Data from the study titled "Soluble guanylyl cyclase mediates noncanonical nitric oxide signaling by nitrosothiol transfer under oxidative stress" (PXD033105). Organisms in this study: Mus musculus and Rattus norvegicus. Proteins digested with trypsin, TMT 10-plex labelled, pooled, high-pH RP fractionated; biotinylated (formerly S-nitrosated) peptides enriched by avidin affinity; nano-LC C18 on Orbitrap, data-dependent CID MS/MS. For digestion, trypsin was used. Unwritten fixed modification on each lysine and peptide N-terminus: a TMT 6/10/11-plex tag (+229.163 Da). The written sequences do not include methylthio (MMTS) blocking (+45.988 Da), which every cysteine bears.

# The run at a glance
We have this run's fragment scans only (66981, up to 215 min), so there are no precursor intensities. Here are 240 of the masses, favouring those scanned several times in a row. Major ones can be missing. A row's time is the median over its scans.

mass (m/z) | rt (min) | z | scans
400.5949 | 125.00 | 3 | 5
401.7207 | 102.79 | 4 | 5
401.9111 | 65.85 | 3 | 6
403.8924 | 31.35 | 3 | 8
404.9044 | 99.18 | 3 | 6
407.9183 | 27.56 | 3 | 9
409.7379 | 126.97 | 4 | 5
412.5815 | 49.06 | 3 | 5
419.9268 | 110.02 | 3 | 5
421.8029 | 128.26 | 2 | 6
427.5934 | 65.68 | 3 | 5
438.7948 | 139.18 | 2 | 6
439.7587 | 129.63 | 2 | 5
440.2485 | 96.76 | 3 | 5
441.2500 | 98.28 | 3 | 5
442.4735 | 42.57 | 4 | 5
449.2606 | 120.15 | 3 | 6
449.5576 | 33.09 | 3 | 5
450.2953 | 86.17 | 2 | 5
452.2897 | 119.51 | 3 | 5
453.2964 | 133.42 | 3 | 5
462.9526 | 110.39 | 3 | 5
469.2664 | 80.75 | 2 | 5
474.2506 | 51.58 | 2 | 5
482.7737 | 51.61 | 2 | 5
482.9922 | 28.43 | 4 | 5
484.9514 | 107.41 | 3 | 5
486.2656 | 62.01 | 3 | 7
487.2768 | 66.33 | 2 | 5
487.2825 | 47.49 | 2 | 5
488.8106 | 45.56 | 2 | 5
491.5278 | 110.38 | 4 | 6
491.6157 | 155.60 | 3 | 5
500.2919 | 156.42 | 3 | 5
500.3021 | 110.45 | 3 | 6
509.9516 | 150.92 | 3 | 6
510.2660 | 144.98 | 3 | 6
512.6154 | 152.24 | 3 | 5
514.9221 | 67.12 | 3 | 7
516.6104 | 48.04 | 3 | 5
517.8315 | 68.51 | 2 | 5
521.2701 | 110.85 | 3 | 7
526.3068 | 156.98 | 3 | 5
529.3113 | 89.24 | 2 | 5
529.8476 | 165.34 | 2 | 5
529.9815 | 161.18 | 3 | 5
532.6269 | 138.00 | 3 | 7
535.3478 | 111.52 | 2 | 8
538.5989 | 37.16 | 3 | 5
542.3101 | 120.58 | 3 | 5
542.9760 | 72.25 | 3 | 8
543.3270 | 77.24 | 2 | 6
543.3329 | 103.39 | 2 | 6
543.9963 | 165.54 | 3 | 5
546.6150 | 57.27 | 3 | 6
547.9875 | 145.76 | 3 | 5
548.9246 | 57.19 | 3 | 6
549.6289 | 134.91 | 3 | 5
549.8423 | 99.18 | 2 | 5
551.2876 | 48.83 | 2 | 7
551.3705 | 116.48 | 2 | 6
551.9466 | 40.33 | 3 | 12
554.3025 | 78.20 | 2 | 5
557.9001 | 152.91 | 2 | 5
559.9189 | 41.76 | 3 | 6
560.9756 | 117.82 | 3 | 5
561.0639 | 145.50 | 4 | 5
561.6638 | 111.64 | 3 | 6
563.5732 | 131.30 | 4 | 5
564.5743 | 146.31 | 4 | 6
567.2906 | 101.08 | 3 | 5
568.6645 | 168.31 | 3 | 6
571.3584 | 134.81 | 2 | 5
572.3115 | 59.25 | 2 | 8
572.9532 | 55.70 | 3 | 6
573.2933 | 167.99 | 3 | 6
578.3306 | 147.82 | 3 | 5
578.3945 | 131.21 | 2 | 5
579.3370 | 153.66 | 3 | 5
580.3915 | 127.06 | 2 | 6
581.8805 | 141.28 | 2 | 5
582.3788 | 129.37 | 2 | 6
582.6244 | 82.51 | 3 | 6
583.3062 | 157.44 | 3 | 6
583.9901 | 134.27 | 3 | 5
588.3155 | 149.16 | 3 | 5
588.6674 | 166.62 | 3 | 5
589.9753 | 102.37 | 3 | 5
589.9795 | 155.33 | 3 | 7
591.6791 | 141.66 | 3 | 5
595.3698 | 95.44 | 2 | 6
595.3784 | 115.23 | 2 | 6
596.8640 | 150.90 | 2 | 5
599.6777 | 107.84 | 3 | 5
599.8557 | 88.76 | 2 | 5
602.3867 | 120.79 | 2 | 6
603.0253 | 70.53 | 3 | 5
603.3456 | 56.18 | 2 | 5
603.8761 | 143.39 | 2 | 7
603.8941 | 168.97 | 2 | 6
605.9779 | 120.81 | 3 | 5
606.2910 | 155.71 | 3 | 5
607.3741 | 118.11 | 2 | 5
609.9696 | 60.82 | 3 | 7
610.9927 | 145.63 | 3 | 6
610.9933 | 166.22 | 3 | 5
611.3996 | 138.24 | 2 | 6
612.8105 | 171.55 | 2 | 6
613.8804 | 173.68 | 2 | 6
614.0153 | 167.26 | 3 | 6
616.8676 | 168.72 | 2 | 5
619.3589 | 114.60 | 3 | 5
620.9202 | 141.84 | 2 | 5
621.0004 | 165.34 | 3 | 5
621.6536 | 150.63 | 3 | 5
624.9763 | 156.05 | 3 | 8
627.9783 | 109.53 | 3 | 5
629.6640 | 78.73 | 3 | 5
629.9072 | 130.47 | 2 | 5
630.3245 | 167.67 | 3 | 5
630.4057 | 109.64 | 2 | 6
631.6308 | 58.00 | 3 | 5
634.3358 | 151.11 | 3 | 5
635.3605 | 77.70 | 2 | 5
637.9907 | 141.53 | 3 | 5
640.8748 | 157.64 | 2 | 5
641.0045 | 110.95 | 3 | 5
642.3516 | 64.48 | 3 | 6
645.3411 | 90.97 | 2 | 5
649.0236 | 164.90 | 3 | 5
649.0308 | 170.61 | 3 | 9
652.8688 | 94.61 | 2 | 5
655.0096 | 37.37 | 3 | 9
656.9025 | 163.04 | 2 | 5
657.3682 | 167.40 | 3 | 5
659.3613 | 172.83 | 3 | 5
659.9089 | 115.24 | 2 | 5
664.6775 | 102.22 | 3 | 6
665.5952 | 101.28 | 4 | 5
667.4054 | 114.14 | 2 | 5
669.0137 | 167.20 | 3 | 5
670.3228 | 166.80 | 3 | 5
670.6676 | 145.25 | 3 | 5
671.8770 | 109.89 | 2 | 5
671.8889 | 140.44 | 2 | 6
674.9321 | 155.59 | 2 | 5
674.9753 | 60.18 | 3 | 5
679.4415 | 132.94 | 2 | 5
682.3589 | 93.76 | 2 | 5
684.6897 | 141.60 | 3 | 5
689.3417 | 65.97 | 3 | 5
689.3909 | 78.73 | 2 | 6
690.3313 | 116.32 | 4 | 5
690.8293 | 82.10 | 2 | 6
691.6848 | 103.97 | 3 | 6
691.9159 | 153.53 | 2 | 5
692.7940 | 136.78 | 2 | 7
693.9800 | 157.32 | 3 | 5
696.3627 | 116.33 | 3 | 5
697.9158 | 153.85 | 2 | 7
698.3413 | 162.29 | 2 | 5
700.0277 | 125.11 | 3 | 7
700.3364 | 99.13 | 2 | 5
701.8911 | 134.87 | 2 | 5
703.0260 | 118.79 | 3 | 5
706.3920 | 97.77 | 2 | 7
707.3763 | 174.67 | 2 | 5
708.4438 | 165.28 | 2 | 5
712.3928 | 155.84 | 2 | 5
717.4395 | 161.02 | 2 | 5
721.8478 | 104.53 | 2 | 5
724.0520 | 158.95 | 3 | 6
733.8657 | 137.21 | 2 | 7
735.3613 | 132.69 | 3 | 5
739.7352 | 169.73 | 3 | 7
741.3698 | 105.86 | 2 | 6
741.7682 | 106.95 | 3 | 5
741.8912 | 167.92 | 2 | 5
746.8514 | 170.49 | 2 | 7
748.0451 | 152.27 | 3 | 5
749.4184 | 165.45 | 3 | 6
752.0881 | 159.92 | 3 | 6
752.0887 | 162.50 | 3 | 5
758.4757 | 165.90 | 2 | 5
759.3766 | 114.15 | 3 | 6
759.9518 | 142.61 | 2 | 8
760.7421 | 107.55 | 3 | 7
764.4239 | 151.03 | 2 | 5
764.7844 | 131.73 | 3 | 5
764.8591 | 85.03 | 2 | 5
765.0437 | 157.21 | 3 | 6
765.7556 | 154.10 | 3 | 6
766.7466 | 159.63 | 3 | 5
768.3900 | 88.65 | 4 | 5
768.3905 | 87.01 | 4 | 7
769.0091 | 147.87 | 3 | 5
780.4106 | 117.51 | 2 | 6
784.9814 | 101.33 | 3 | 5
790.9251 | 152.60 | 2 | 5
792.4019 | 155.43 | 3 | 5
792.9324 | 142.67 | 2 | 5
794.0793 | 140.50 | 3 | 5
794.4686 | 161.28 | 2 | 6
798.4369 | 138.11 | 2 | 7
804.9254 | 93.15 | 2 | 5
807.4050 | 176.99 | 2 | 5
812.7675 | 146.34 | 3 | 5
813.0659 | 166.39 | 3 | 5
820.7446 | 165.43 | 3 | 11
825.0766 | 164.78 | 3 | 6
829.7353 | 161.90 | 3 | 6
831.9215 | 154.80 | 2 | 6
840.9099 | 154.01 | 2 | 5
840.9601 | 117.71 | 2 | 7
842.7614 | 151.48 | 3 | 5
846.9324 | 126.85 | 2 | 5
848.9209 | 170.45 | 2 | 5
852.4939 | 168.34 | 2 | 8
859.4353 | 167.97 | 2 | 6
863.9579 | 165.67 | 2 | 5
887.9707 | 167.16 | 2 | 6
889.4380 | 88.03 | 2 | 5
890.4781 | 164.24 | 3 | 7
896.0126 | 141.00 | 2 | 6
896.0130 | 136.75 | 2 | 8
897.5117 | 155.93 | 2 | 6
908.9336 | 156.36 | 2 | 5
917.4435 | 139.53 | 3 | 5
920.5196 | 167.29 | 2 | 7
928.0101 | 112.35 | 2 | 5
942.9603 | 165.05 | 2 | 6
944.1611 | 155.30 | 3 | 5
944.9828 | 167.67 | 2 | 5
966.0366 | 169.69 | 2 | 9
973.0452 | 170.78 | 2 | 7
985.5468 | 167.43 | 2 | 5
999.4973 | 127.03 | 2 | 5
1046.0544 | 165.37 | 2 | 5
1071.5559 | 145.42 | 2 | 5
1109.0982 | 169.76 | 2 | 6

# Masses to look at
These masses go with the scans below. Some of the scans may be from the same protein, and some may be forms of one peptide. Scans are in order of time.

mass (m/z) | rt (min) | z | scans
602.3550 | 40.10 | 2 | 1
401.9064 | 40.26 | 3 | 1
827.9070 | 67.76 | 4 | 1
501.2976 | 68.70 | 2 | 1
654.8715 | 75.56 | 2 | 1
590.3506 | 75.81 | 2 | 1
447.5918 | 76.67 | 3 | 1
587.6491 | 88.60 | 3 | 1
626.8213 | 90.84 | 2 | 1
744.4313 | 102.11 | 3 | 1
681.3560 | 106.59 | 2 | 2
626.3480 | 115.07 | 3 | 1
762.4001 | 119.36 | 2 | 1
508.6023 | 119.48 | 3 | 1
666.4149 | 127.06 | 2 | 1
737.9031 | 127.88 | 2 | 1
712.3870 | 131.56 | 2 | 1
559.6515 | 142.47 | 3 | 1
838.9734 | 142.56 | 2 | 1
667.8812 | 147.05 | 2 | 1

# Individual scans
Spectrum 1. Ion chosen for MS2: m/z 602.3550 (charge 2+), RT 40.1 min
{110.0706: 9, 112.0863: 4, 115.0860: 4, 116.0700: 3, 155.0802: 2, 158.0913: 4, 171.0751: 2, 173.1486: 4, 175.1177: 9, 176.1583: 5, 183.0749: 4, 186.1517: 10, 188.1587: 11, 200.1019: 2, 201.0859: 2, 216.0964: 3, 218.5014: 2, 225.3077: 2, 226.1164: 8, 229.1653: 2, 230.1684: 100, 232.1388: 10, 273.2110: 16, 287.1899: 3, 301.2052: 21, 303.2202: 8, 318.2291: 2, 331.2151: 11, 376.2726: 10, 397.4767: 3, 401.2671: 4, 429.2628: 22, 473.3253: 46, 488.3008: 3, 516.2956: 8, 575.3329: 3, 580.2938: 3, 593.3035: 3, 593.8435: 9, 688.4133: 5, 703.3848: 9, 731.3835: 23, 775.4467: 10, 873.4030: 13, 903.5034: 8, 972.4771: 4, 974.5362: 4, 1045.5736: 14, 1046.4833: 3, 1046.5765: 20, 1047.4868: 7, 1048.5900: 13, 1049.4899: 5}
Suggested sequence: AQSSQPK
Reliability: 99%
From: Anamorsin (Ciapin1, Q5XID1, Rattus norvegicus)
Assigned peaks: 230.1684 (whole tag), 273.2110 (a1), 301.2052 (b1), 376.2726 (y1), 401.2671 (a2), 429.2628 (b2), 473.3253 (y2), 488.3008 (a3), 516.2956 (b3), 593.8435 (p-NH3++), 688.4133 (y4), 703.3848 (a5), 731.3835 (b5), 775.4467 (y5), 903.5034 (y6)

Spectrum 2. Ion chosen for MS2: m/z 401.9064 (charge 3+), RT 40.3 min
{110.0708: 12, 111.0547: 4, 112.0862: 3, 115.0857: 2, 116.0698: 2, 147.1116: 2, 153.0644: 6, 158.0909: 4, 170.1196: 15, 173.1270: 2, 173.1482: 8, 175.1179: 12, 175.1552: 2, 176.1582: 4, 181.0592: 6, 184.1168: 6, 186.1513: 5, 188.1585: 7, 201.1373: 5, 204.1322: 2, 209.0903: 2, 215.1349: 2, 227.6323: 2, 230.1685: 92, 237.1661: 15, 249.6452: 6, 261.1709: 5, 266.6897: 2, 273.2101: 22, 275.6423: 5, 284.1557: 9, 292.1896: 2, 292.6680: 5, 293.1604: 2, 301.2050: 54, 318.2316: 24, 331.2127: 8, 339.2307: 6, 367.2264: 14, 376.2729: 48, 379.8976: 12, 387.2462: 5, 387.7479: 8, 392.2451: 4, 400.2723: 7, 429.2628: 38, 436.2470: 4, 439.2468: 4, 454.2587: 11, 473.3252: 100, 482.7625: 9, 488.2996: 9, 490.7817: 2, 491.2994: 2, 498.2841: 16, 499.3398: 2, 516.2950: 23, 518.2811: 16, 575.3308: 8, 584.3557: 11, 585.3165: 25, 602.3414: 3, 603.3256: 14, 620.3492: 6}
Same neutral mass as scan 1, in a different charge state and at about the same time. Shared peaks include scan 1's b1, b2, b3, y1 and y2.
Suggested sequence: AQSSQPK
Reliability: 99%
From: Anamorsin (Ciapin1, Q5XID1, Rattus norvegicus)
Assigned peaks: 230.1685 (whole tag), 237.1661 (y2++), 273.2101 (a1), 301.2050 (b1), 376.2729 (y1), 429.2628 (b2), 473.3252 (y2), 488.2996 (a3), 498.2841 (b3-H2O), 516.2950 (b3), 575.3308 (a4), 584.3557 (y3-NH3), 585.3165 (b4-H2O), 603.3256 (b4)

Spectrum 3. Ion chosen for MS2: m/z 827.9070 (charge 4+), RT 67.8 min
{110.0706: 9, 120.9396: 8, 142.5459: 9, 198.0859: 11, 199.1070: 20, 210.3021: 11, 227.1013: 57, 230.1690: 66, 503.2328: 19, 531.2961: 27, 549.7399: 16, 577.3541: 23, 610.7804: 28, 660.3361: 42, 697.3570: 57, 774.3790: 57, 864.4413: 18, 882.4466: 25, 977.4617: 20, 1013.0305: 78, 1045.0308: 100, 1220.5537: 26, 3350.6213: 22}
Suggested sequence: ATEENSGSQSPEVSSSDSM[+15.9949]PEGHKK
Reliability: 90%
From: Golgin subfamily A member 5 (Golga5, Q3ZU82, Rattus norvegicus)
Assigned peaks: 110.0706 (immonium H), 199.1070 (int PE-CO), 227.1013 (int PE), 230.1690 (whole tag), 531.2961 (b3), 577.3541 (y6++), 660.3361 (b4), 774.3790 (b5), 882.4466 (y12++), 1013.0305 (y15-CH4SO++), 1045.0308 (y15++), 1220.5537 (b10)

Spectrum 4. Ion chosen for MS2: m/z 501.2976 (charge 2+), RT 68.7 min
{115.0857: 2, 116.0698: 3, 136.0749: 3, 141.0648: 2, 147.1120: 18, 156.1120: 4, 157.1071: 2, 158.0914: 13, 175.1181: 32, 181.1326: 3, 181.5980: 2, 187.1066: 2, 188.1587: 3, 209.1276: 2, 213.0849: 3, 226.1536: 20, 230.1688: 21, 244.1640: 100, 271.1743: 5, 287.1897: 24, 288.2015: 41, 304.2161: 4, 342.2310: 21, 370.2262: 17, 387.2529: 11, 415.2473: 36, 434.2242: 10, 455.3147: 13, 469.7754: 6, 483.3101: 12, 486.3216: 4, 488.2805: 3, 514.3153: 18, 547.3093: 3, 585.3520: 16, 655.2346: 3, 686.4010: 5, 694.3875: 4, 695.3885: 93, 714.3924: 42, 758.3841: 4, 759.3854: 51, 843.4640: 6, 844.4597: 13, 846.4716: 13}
Suggested sequence: GQVAELR
Reliability: 99%
From: Tetratricopeptide repeat protein 7B (Ttc7b, E9Q6P5, Mus musculus) (or a close relative)
Assigned peaks: 157.1071 (y1-H2O), 158.0914 (y1-NH3), 175.1181 (y1), 230.1688 (whole tag), 271.1743 (y2-NH3), 287.1897 (b1), 288.2015 (y2), 387.2529 (a2), 415.2473 (b2), 486.3216 (a3), 488.2805 (y4), 514.3153 (b3), 585.3520 (b4), 686.4010 (a5), 714.3924 (b5)

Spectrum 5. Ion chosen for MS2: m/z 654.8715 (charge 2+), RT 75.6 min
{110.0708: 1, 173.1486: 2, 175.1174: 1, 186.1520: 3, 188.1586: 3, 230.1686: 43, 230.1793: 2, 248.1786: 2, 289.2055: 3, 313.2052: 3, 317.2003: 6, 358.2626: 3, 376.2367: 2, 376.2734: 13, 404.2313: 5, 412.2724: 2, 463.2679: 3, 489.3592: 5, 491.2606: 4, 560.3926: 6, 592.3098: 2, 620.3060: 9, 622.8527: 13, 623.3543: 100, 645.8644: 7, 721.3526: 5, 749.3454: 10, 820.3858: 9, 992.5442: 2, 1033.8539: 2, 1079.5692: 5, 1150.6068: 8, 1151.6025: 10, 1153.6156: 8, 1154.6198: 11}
Suggested sequence: SSSEEALK
Reliability: 99%
From: Anamorsin (Ciapin1, Q5XID1, Rattus norvegicus)
Assigned peaks: 230.1686 (whole tag), 289.2055 (a1), 317.2003 (b1), 358.2626 (y1-H2O), 376.2367 (a2), 376.2734 (y1), 404.2313 (b2), 463.2679 (a3), 489.3592 (y2), 491.2606 (b3), 560.3926 (y3), 592.3098 (a4), 620.3060 (b4), 645.8644 (p-H2O++), 721.3526 (a5), 749.3454 (b5), 820.3858 (b6), 992.5442 (y7)

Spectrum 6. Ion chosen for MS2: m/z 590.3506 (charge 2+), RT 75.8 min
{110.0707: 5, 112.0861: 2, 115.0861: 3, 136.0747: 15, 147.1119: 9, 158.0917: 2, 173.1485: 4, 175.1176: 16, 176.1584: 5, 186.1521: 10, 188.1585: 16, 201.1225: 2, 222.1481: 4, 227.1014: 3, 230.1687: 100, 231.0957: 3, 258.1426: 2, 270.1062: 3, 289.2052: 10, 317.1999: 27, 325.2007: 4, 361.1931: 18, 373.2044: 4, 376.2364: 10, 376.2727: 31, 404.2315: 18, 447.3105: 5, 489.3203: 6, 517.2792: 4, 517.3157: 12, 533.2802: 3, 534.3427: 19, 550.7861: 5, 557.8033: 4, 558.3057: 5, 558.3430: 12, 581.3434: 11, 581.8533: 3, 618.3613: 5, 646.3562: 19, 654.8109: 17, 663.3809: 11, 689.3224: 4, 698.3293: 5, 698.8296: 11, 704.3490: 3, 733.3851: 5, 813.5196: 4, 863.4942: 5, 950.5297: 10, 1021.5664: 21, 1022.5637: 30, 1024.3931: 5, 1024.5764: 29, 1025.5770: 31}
Suggested sequence: SSLESAK
Reliability: 80%
Other contenders: something else 20%
From: Golgin subfamily A member 5 (Golga5, Q3ZU82, Rattus norvegicus), if the peptide is right
Assigned peaks: 230.1687 (whole tag), 289.2052 (a1), 317.1999 (b1), 376.2364 (a2), 376.2727 (y1), 404.2315 (b2), 447.3105 (y2), 489.3203 (a3), 517.3157 (b3), 534.3427 (y3), 581.3434 (p-H2O++), 618.3613 (a4), 646.3562 (b4), 663.3809 (y4), 733.3851 (b5), 863.4942 (y6)

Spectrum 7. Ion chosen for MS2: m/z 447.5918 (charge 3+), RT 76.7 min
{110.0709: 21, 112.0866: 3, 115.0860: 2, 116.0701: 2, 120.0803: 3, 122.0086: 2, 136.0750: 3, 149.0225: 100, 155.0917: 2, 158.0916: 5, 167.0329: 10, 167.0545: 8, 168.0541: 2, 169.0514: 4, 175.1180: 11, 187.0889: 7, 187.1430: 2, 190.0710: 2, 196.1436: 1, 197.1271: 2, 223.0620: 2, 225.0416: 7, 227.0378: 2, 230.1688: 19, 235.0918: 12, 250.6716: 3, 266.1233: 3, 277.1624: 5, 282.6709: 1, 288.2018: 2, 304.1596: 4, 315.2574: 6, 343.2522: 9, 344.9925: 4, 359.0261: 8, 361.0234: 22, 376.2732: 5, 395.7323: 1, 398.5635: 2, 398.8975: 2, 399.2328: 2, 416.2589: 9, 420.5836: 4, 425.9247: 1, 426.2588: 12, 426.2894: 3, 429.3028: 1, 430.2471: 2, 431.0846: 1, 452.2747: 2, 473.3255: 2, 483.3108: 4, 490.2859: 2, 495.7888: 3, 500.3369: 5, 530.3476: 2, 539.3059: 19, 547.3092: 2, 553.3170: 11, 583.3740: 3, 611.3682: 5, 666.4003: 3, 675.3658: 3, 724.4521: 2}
Suggested sequence: LM[+15.9949]GQIHQLR
Reliability: 99%
From: Golgin subfamily A member 5 (Golga5, Q3ZU82, Rattus norvegicus)
Assigned peaks: 110.0709 (immonium H), 112.0866 (immonium R-NH3), 158.0916 (y1-NH3), 175.1180 (y1), 230.1688 (whole tag), 277.1624 (y4++), 288.2018 (y2), 315.2574 (a1), 343.2522 (b1), 399.2328 (y3-NH3), 416.2589 (y3), 426.2588 (p-CH4SO+++), 426.2894 (b2-CH4SO), 483.3108 (b3-CH4SO), 490.2859 (b2), 547.3092 (b3), 553.3170 (y4), 611.3682 (b4-CH4SO), 666.4003 (y5), 675.3658 (b4), 724.4521 (b5-CH4SO)

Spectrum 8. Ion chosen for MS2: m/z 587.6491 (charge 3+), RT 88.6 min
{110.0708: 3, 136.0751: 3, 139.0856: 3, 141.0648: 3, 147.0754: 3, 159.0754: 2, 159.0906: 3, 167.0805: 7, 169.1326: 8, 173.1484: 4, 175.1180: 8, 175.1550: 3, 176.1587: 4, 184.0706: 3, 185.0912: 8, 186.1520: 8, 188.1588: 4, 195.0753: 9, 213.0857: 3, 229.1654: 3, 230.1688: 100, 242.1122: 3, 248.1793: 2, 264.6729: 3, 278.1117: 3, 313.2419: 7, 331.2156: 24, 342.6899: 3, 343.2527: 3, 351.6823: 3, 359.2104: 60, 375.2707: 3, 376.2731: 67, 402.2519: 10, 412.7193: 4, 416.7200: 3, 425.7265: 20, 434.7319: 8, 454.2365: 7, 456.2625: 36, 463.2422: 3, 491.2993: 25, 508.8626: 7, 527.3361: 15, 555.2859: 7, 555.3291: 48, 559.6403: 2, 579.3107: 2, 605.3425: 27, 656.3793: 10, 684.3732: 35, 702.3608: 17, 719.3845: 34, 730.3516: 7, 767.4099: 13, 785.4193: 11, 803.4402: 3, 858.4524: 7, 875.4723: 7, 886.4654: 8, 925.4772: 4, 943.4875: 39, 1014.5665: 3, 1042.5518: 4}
Suggested sequence: EPVETTGVNNDK
Reliability: 99%
From: Anamorsin (Ciapin1, Q5XID1, Rattus norvegicus)
Assigned peaks: 141.0648 (int TG-H2O), 159.0754 (int TG), 230.1688 (whole tag), 331.2156 (a1), 351.6823 (y4-NH3++), 359.2104 (b1), 376.2731 (y1), 456.2625 (b2), 491.2993 (y2), 527.3361 (a3), 555.3291 (b3), 605.3425 (y3), 656.3793 (a4), 684.3732 (b4), 702.3608 (y4-NH3), 719.3845 (y4), 767.4099 (b5-H2O), 785.4193 (b5), 858.4524 (y6-NH3), 875.4723 (y6), 886.4654 (b6), 925.4772 (b7-H2O), 943.4875 (b7), 1014.5665 (a8), 1042.5518 (b8)

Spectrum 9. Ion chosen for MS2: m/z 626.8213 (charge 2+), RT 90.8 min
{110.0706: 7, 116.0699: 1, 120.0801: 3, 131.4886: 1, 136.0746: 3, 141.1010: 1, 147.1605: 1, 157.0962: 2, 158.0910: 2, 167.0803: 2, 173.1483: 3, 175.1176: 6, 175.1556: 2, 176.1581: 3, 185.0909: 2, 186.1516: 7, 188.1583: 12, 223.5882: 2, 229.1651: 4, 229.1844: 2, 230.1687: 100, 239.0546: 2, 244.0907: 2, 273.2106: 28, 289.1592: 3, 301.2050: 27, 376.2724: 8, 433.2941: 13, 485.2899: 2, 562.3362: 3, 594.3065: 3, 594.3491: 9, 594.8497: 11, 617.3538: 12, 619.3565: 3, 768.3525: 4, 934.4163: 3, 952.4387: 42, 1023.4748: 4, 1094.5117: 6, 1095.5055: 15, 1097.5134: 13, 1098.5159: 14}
Suggested sequence: APSCGEGK
Reliability: 99%
From: Anamorsin (Ciapin1, Q5XID1, Rattus norvegicus)
Assigned peaks: 230.1687 (whole tag), 244.0907 (int GEG), 273.2106 (a1), 301.2050 (b1), 376.2724 (y1), 433.2941 (y2), 485.2899 (b3), 562.3362 (y3), 619.3565 (y4), 768.3525 (y5), 952.4387 (y7)

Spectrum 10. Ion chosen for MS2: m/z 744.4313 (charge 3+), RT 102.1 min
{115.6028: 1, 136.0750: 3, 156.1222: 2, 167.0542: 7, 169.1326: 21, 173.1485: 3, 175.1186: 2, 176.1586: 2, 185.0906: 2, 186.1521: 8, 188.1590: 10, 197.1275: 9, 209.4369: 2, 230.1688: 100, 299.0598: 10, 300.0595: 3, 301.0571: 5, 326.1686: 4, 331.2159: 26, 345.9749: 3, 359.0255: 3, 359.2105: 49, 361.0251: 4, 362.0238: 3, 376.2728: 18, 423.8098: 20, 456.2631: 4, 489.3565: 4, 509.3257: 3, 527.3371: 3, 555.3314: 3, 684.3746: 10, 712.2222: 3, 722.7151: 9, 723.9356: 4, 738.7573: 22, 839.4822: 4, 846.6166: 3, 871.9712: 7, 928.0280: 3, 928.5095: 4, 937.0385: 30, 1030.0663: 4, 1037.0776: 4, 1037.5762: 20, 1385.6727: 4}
Against scan 8, the neutral mass is about 470.35 Da heavier. Recurring here: scan 8's b1, b2, b3, b4 and y1.
Suggested sequence: EPVETTGVNNDKIK
Reliability: 99%
From: Anamorsin (Ciapin1, Q5XID1, Rattus norvegicus)
Assigned peaks: 169.1326 (int PV-CO), 197.1275 (int PV), 230.1688 (whole tag), 326.1686 (int PVE), 331.2159 (a1), 359.2105 (b1), 376.2728 (y1), 423.8098 (y3++), 456.2631 (b2), 489.3565 (y2), 527.3371 (a3), 555.3314 (b3), 684.3746 (b4), 723.9356 (y9++), 738.7573 (p-NH3+++), 846.6166 (y3), 871.9712 (b12++), 928.0280 (y13-H2O++), 928.5095 (b13++), 937.0385 (y13++), 1385.6727 (b11)

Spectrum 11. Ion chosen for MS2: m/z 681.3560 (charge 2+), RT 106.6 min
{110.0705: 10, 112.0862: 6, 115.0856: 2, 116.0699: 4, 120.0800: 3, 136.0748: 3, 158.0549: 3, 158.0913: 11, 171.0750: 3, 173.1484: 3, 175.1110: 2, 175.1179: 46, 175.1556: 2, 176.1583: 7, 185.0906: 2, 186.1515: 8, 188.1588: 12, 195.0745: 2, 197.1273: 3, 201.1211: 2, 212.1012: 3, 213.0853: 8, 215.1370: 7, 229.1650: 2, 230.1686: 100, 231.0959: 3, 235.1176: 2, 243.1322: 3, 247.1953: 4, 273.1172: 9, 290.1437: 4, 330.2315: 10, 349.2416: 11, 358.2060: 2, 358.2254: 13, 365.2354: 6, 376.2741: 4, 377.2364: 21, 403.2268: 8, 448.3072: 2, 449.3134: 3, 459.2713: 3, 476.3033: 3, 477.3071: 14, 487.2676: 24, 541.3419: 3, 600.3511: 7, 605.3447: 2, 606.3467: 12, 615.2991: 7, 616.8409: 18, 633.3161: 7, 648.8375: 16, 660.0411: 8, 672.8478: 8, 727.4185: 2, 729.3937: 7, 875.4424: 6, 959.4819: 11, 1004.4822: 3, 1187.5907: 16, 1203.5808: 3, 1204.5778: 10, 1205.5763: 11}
Suggested sequence: QELETELDR
Reliability: 99%
From: Golgin subfamily A member 5 (Golga5, Q3ZU82, Rattus norvegicus)
Assigned peaks: 112.0862 (immonium R-NH3), 158.0913 (y1-NH3), 175.1179 (y1), 230.1686 (whole tag), 273.1172 (y2-NH3), 290.1437 (y2), 330.2315 (a1), 358.2254 (b1), 403.2268 (y3), 459.2713 (a2), 487.2676 (b2), 600.3511 (b3), 615.2991 (y5-H2O), 633.3161 (y5), 672.8478 (p-NH3++), 729.3937 (b4), 875.4424 (y7), 959.4819 (b6), 1004.4822 (y8), 1187.5907 (b8)

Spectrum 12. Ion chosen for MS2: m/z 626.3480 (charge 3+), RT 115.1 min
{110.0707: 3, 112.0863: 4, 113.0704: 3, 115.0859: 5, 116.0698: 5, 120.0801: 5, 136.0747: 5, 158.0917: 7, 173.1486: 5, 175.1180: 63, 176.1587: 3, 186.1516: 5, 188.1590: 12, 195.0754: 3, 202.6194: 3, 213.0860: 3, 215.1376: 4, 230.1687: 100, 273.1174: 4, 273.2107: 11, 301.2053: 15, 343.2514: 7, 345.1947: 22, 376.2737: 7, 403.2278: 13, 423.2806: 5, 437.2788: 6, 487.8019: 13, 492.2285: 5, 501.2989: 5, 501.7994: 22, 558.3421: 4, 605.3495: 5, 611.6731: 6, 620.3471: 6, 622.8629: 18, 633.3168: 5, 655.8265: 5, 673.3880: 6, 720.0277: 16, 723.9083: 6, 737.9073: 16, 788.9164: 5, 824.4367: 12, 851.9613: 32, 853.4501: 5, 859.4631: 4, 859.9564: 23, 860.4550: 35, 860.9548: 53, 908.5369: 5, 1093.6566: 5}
Against scan 11, the neutral mass is about 515.32 Da heavier. Recurring here: that scan's y1, y3 and y5.
Suggested sequence: ASKQELETELDR
Reliability: 99%
From: Golgin subfamily A member 5 (Golga5, Q3ZU82, Rattus norvegicus)
Assigned peaks: 112.0863 (immonium R-NH3), 158.0917 (y1-NH3), 175.1180 (y1), 230.1687 (whole tag), 273.1174 (y2-NH3), 273.2107 (a1), 301.2053 (b1), 403.2278 (y3), 437.2788 (b4++), 501.7994 (b5++), 558.3421 (b6++), 620.3471 (p-H2O+++), 622.8629 (b7++), 633.3168 (y5), 673.3880 (b8++), 737.9073 (b9++), 788.9164 (y11++), 851.9613 (b11++)

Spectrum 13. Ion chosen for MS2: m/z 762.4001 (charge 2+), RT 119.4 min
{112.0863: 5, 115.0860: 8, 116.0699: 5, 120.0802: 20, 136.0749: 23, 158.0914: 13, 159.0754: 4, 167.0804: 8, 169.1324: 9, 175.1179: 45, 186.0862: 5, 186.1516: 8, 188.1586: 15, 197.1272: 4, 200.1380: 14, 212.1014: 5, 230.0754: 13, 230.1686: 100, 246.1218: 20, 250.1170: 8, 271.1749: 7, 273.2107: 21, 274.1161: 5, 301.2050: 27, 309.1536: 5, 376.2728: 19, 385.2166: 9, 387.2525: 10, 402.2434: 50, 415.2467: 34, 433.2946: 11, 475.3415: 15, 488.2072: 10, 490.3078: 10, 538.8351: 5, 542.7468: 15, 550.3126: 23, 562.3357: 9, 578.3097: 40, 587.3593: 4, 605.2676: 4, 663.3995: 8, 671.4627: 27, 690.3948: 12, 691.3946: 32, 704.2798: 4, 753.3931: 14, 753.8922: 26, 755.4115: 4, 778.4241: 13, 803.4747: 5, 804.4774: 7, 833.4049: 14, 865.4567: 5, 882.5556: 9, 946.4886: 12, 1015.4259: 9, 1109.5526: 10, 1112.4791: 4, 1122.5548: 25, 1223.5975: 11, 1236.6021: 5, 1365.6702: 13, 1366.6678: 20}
Suggested sequence: ANYISSAADNIR
Reliability: 99%
From: Golgin subfamily A member 5 (Golga5, Q3ZU82, Rattus norvegicus)
Assigned peaks: 112.0863 (immonium R-NH3), 136.0749 (immonium Y), 158.0914 (y1-NH3), 159.0754 (int SA), 175.1179 (y1), 230.0754 (int DN), 230.1686 (whole tag), 271.1749 (y2-NH3), 273.2107 (a1), 301.2050 (b1), 385.2166 (y3-NH3), 387.2525 (a2), 402.2434 (y3), 415.2467 (b2), 550.3126 (a3), 578.3097 (b3), 663.3995 (a4), 691.3946 (b4), 753.3931 (p-H2O++), 753.8922 (p-NH3++), 778.4241 (b5), 833.4049 (y8), 865.4567 (b6), 946.4886 (y9), 1109.5526 (y10), 1122.5548 (b9), 1223.5975 (y11), 1236.6021 (b10)

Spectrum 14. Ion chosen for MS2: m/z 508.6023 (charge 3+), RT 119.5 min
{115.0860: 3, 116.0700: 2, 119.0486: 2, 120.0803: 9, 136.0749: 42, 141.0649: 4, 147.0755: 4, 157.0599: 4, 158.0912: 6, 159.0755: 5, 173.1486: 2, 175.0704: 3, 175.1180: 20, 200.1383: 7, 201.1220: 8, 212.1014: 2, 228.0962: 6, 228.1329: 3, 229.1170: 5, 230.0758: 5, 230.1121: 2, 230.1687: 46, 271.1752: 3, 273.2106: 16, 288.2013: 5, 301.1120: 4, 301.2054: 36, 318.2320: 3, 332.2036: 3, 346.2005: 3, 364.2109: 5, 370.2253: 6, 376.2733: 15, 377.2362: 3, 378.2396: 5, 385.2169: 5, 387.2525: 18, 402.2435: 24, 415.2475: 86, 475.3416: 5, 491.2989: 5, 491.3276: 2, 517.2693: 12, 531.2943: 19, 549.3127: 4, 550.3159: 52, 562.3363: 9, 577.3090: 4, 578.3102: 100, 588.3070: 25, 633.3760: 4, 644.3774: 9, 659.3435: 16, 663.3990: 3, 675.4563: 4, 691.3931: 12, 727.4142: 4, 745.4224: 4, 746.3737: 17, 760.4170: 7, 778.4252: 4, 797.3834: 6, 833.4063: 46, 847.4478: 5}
Same neutral mass as scan 13, in a different charge state and at about the same time. Recurring here: that scan's b1, b2, b3, b4, b5, y1, y3 and y8.
Suggested sequence: ANYISSAADNIR
Reliability: 99%
From: Golgin subfamily A member 5 (Golga5, Q3ZU82, Rattus norvegicus)
Assigned peaks: 136.0749 (immonium Y), 141.0649 (int SA-H2O), 147.0755 (int SS-CO), 157.0599 (int SS-H2O), 158.0912 (y1-NH3), 159.0755 (int SA), 175.0704 (int SS), 175.1180 (y1), 200.1383 (int NI-CO), 201.1220 (int IS), 212.1014 (int SAA-H2O), 228.1329 (int NI), 230.0758 (int DN), 230.1121 (int SAA), 230.1687 (whole tag), 271.1752 (y2-NH3), 273.2106 (a1), 288.2013 (y2), 301.1120 (int ADN), 301.2054 (b1), 385.2169 (y3-NH3), 387.2525 (a2), 402.2435 (y3), 415.2475 (b2), 517.2693 (y4), 550.3159 (a3), 578.3102 (b3), 588.3070 (y5), 659.3435 (y6), 663.3990 (a4), 691.3931 (b4), 746.3737 (y7), 760.4170 (b5-H2O), 778.4252 (b5), 833.4063 (y8), 847.4478 (b6-H2O)

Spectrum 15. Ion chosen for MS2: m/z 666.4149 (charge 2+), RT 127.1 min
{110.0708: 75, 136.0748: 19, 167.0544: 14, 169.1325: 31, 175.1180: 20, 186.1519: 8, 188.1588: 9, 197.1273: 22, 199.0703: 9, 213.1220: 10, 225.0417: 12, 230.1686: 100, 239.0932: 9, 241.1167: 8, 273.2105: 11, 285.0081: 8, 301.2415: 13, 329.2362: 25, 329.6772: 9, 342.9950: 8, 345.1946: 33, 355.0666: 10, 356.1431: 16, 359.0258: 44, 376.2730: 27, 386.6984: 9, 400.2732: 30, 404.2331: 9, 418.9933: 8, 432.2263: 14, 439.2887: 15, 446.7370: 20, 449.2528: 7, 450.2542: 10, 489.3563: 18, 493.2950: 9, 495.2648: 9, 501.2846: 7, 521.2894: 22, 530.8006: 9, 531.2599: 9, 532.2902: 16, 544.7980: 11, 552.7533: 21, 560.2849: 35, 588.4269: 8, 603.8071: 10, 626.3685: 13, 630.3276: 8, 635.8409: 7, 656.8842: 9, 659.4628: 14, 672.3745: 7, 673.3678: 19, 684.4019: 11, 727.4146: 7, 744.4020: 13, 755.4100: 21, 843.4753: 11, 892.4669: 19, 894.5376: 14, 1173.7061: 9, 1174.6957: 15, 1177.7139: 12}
Suggested sequence: DSQLAVLK
Reliability: 99%
From: Golgin subfamily A member 5 (Golga5, Q3ZU82, Rattus norvegicus)
Assigned peaks: 230.1686 (whole tag), 345.1946 (b1), 376.2730 (y1), 404.2331 (a2), 432.2263 (b2), 489.3563 (y2), 532.2902 (a3), 560.2849 (b3), 588.4269 (y3), 659.4628 (y4), 673.3678 (b4), 744.4020 (b5), 843.4753 (b6)

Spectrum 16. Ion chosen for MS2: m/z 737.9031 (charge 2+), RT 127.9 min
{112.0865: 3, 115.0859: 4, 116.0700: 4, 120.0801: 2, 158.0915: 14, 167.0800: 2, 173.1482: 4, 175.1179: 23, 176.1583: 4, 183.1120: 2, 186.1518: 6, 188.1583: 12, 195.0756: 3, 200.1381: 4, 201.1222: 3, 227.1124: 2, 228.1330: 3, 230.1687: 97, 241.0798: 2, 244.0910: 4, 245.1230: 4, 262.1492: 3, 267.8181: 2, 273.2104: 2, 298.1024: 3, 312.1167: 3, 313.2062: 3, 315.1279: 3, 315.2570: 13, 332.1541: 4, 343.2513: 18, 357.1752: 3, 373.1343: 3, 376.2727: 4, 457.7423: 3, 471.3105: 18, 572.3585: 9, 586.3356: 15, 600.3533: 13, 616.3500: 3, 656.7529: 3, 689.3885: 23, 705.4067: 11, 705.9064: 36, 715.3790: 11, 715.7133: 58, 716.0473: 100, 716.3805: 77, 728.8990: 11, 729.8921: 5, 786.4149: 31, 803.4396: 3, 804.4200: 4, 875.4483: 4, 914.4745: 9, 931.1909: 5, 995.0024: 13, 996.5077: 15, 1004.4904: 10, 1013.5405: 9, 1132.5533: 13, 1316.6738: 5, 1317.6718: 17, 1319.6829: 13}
Suggested sequence: LQEADQVLSSR
Reliability: 99%
From: Golgin subfamily A member 5 (Golga5, Q3ZU82, Rattus norvegicus)
Assigned peaks: 112.0865 (immonium R-NH3), 158.0915 (y1-NH3), 175.1179 (y1), 230.1687 (whole tag), 245.1230 (y2-NH3), 262.1492 (y2), 315.1279 (int ADQ), 315.2570 (a1), 332.1541 (y3-NH3), 343.2513 (b1), 471.3105 (b2), 572.3585 (a3), 600.3533 (b3), 689.3885 (y6), 728.8990 (p-H2O++), 786.4149 (b5), 804.4200 (y7), 875.4483 (y8), 914.4745 (b6), 996.5077 (b7-NH3), 1004.4904 (y9), 1013.5405 (b7), 1132.5533 (y10)

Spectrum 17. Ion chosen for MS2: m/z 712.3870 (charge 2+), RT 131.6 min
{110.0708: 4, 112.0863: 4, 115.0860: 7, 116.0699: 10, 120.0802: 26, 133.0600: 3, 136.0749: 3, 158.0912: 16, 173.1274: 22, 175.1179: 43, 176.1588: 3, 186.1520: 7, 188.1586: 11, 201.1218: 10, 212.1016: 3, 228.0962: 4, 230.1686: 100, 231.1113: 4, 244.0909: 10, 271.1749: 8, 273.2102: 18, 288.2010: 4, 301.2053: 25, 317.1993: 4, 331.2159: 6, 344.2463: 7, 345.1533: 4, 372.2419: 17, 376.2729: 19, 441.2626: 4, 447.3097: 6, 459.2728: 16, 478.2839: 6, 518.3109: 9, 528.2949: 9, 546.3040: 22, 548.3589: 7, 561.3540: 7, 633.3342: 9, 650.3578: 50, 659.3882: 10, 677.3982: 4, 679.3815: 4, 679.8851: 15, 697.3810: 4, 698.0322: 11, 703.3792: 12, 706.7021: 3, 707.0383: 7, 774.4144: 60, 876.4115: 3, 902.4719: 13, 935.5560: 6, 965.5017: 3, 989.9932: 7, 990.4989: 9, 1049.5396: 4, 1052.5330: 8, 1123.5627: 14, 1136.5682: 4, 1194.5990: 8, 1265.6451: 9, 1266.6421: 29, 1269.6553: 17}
Suggested sequence: AASSIDQFSIR
Reliability: 99%
From: Golgin subfamily A member 5 (Golga5, Q3ZU82, Rattus norvegicus)
Assigned peaks: 112.0863 (immonium R-NH3), 120.0802 (immonium F), 158.0912 (y1-NH3), 173.1274 (int SI-CO), 175.1179 (y1), 201.1218 (int SI), 230.1686 (whole tag), 244.0909 (int DQ), 271.1749 (y2-NH3), 273.2102 (a1), 288.2010 (y2), 301.2053 (b1), 344.2463 (a2), 372.2419 (b2), 441.2626 (b3-H2O), 459.2728 (b3), 518.3109 (a4), 528.2949 (b4-H2O), 546.3040 (b4), 633.3342 (y5-NH3), 650.3578 (y5), 659.3882 (b5), 703.3792 (p-H2O++), 774.4144 (b6), 902.4719 (b7), 965.5017 (y8), 1049.5396 (b8), 1052.5330 (y9), 1123.5627 (y10), 1136.5682 (b9)

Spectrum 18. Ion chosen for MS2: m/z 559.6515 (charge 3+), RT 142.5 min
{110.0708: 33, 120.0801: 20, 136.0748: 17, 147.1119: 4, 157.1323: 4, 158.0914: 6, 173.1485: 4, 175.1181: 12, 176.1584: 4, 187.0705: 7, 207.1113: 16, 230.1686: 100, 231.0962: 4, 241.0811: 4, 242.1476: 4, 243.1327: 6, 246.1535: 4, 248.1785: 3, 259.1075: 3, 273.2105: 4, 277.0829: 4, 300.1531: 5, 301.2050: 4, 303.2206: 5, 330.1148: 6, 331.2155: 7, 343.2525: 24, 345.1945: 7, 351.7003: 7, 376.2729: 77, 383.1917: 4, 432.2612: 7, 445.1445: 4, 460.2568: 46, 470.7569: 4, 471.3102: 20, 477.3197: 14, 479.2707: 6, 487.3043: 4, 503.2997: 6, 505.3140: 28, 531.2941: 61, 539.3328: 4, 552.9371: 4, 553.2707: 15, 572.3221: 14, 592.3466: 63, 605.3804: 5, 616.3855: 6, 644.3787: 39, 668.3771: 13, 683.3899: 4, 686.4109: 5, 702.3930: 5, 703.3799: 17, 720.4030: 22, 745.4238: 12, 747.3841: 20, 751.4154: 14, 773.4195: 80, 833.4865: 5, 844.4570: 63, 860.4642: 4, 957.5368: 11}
Suggested sequence: TEALEALQSEK
Reliability: 99%
From: Golgin subfamily A member 5 (Golga5, Q3ZU82, Rattus norvegicus)
Assigned peaks: 230.1686 (whole tag), 242.1476 (int LQ), 243.1327 (int LE), 303.2206 (a1), 331.2155 (b1), 351.7003 (y4-H2O++), 376.2729 (y1), 432.2612 (a2), 460.2568 (b2), 487.3043 (y2-H2O), 503.2997 (a3), 505.3140 (y2), 531.2941 (b3), 592.3466 (y3), 616.3855 (a4), 644.3787 (b4), 702.3930 (y4-H2O), 703.3799 (y4-NH3), 720.4030 (y4), 745.4238 (a5), 773.4195 (b5), 833.4865 (y5), 844.4570 (b6), 957.5368 (b7)

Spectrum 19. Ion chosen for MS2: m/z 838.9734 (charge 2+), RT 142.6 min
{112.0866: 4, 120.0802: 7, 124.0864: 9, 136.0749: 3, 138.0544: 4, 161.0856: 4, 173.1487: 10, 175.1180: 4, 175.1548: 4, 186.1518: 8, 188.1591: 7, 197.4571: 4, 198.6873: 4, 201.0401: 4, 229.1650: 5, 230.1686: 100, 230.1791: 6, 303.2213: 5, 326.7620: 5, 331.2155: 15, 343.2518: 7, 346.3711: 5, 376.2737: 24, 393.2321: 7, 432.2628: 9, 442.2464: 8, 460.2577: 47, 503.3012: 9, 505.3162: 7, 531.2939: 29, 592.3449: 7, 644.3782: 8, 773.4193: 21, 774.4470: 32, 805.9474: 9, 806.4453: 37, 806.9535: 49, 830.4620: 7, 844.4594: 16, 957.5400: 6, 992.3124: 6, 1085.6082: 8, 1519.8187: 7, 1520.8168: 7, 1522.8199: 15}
Same neutral mass as scan 18, at another charge and at about the same time. The peaks in common include scan 18's b3, b4, b5, b6, b7, y1, y2 and y3.
Suggested sequence: TEALEALQSEK
Reliability: 99%
From: Golgin subfamily A member 5 (Golga5, Q3ZU82, Rattus norvegicus)
Assigned peaks: 230.1686 (whole tag), 303.2213 (a1), 331.2155 (b1), 376.2737 (y1), 432.2628 (a2), 442.2464 (b2-H2O), 460.2577 (b2), 503.3012 (a3), 505.3162 (y2), 531.2939 (b3), 592.3449 (y3), 644.3782 (b4), 773.4193 (b5), 830.4620 (p-NH3++), 844.4594 (b6), 957.5400 (b7)

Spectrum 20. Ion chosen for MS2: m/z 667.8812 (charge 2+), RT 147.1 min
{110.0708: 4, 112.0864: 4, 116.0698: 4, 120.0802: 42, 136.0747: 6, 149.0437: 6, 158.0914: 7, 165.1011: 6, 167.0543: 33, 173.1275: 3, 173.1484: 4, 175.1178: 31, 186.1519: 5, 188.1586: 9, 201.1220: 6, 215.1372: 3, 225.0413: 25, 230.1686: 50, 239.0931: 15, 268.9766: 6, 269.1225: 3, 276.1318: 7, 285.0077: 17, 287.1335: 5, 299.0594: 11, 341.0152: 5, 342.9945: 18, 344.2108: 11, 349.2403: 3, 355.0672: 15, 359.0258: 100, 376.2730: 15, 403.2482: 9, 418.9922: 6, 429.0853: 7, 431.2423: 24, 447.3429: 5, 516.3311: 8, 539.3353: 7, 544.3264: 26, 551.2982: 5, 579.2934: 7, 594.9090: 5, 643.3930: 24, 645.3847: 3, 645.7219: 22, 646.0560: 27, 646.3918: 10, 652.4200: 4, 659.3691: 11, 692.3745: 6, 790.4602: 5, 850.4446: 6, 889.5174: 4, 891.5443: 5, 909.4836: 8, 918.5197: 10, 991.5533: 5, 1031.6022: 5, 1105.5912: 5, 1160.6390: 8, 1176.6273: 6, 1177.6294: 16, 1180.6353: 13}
Suggested sequence: NSLVFQLER
Reliability: 99%
From: Golgin subfamily A member 5 (Golga5, Q3ZU82, Rattus norvegicus)
Assigned peaks: 112.0864 (immonium R-NH3), 120.0802 (immonium F), 158.0914 (y1-NH3), 175.1178 (y1), 230.1686 (whole tag), 287.1335 (y2-NH3), 344.2108 (b1), 403.2482 (a2), 431.2423 (b2), 516.3311 (a3), 544.3264 (b3), 643.3930 (b4), 659.3691 (p-NH3++), 692.3745 (y5), 790.4602 (b5), 918.5197 (b6), 991.5533 (y8), 1031.6022 (b7), 1160.6390 (b8)

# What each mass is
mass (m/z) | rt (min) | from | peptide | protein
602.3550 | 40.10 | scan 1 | AQSSQPK | Ciapin1
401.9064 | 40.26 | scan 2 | AQSSQPK | Ciapin1
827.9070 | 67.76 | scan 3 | ATEENSGSQSPEVSSSDSM[+15.9949]PEGHKK | Golga5
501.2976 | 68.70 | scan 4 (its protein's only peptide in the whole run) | GQVAELR | Ttc7b (or a close relative) (rests on one peptide)
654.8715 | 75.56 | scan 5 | SSSEEALK | Ciapin1
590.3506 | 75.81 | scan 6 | SSLESAK (uncertain) | Golga5, if the peptide is right
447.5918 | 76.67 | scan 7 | LM[+15.9949]GQIHQLR | Golga5
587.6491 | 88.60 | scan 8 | EPVETTGVNNDK | Ciapin1
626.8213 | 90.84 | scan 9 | APSCGEGK | Ciapin1
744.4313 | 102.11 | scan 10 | EPVETTGVNNDKIK | Ciapin1
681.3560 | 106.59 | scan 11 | QELETELDR | Golga5
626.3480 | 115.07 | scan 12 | ASKQELETELDR | Golga5
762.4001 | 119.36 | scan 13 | ANYISSAADNIR | Golga5
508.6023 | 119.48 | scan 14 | ANYISSAADNIR | Golga5
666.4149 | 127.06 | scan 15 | DSQLAVLK | Golga5
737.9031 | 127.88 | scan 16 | LQEADQVLSSR | Golga5
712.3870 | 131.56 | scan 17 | AASSIDQFSIR | Golga5
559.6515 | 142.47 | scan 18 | TEALEALQSEK | Golga5
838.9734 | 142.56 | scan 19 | TEALEALQSEK | Golga5
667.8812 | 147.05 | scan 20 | NSLVFQLER | Golga5

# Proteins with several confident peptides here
- Scans 1, 2, 5, 8, 9 and 10: 5 peptides of Anamorsin (Ciapin1, Q5XID1, Rattus norvegicus). These scans cover residues 19-26, 97-110, 232-239 and 262-268 of its 309 residues.
- Scans 3, 7, 11, 12, 13, 14, 15, 16, 17, 18, 19 and 20: 10 peptides of Golgin subfamily A member 5 (Golga5, Q3ZU82, Rattus norvegicus). These scans cover residues 60-71, 170-194, 296-303, 306-327, 482-490, 523-534, 610-618 and 673-683 of its 728 residues. Scan 6 may belong here too.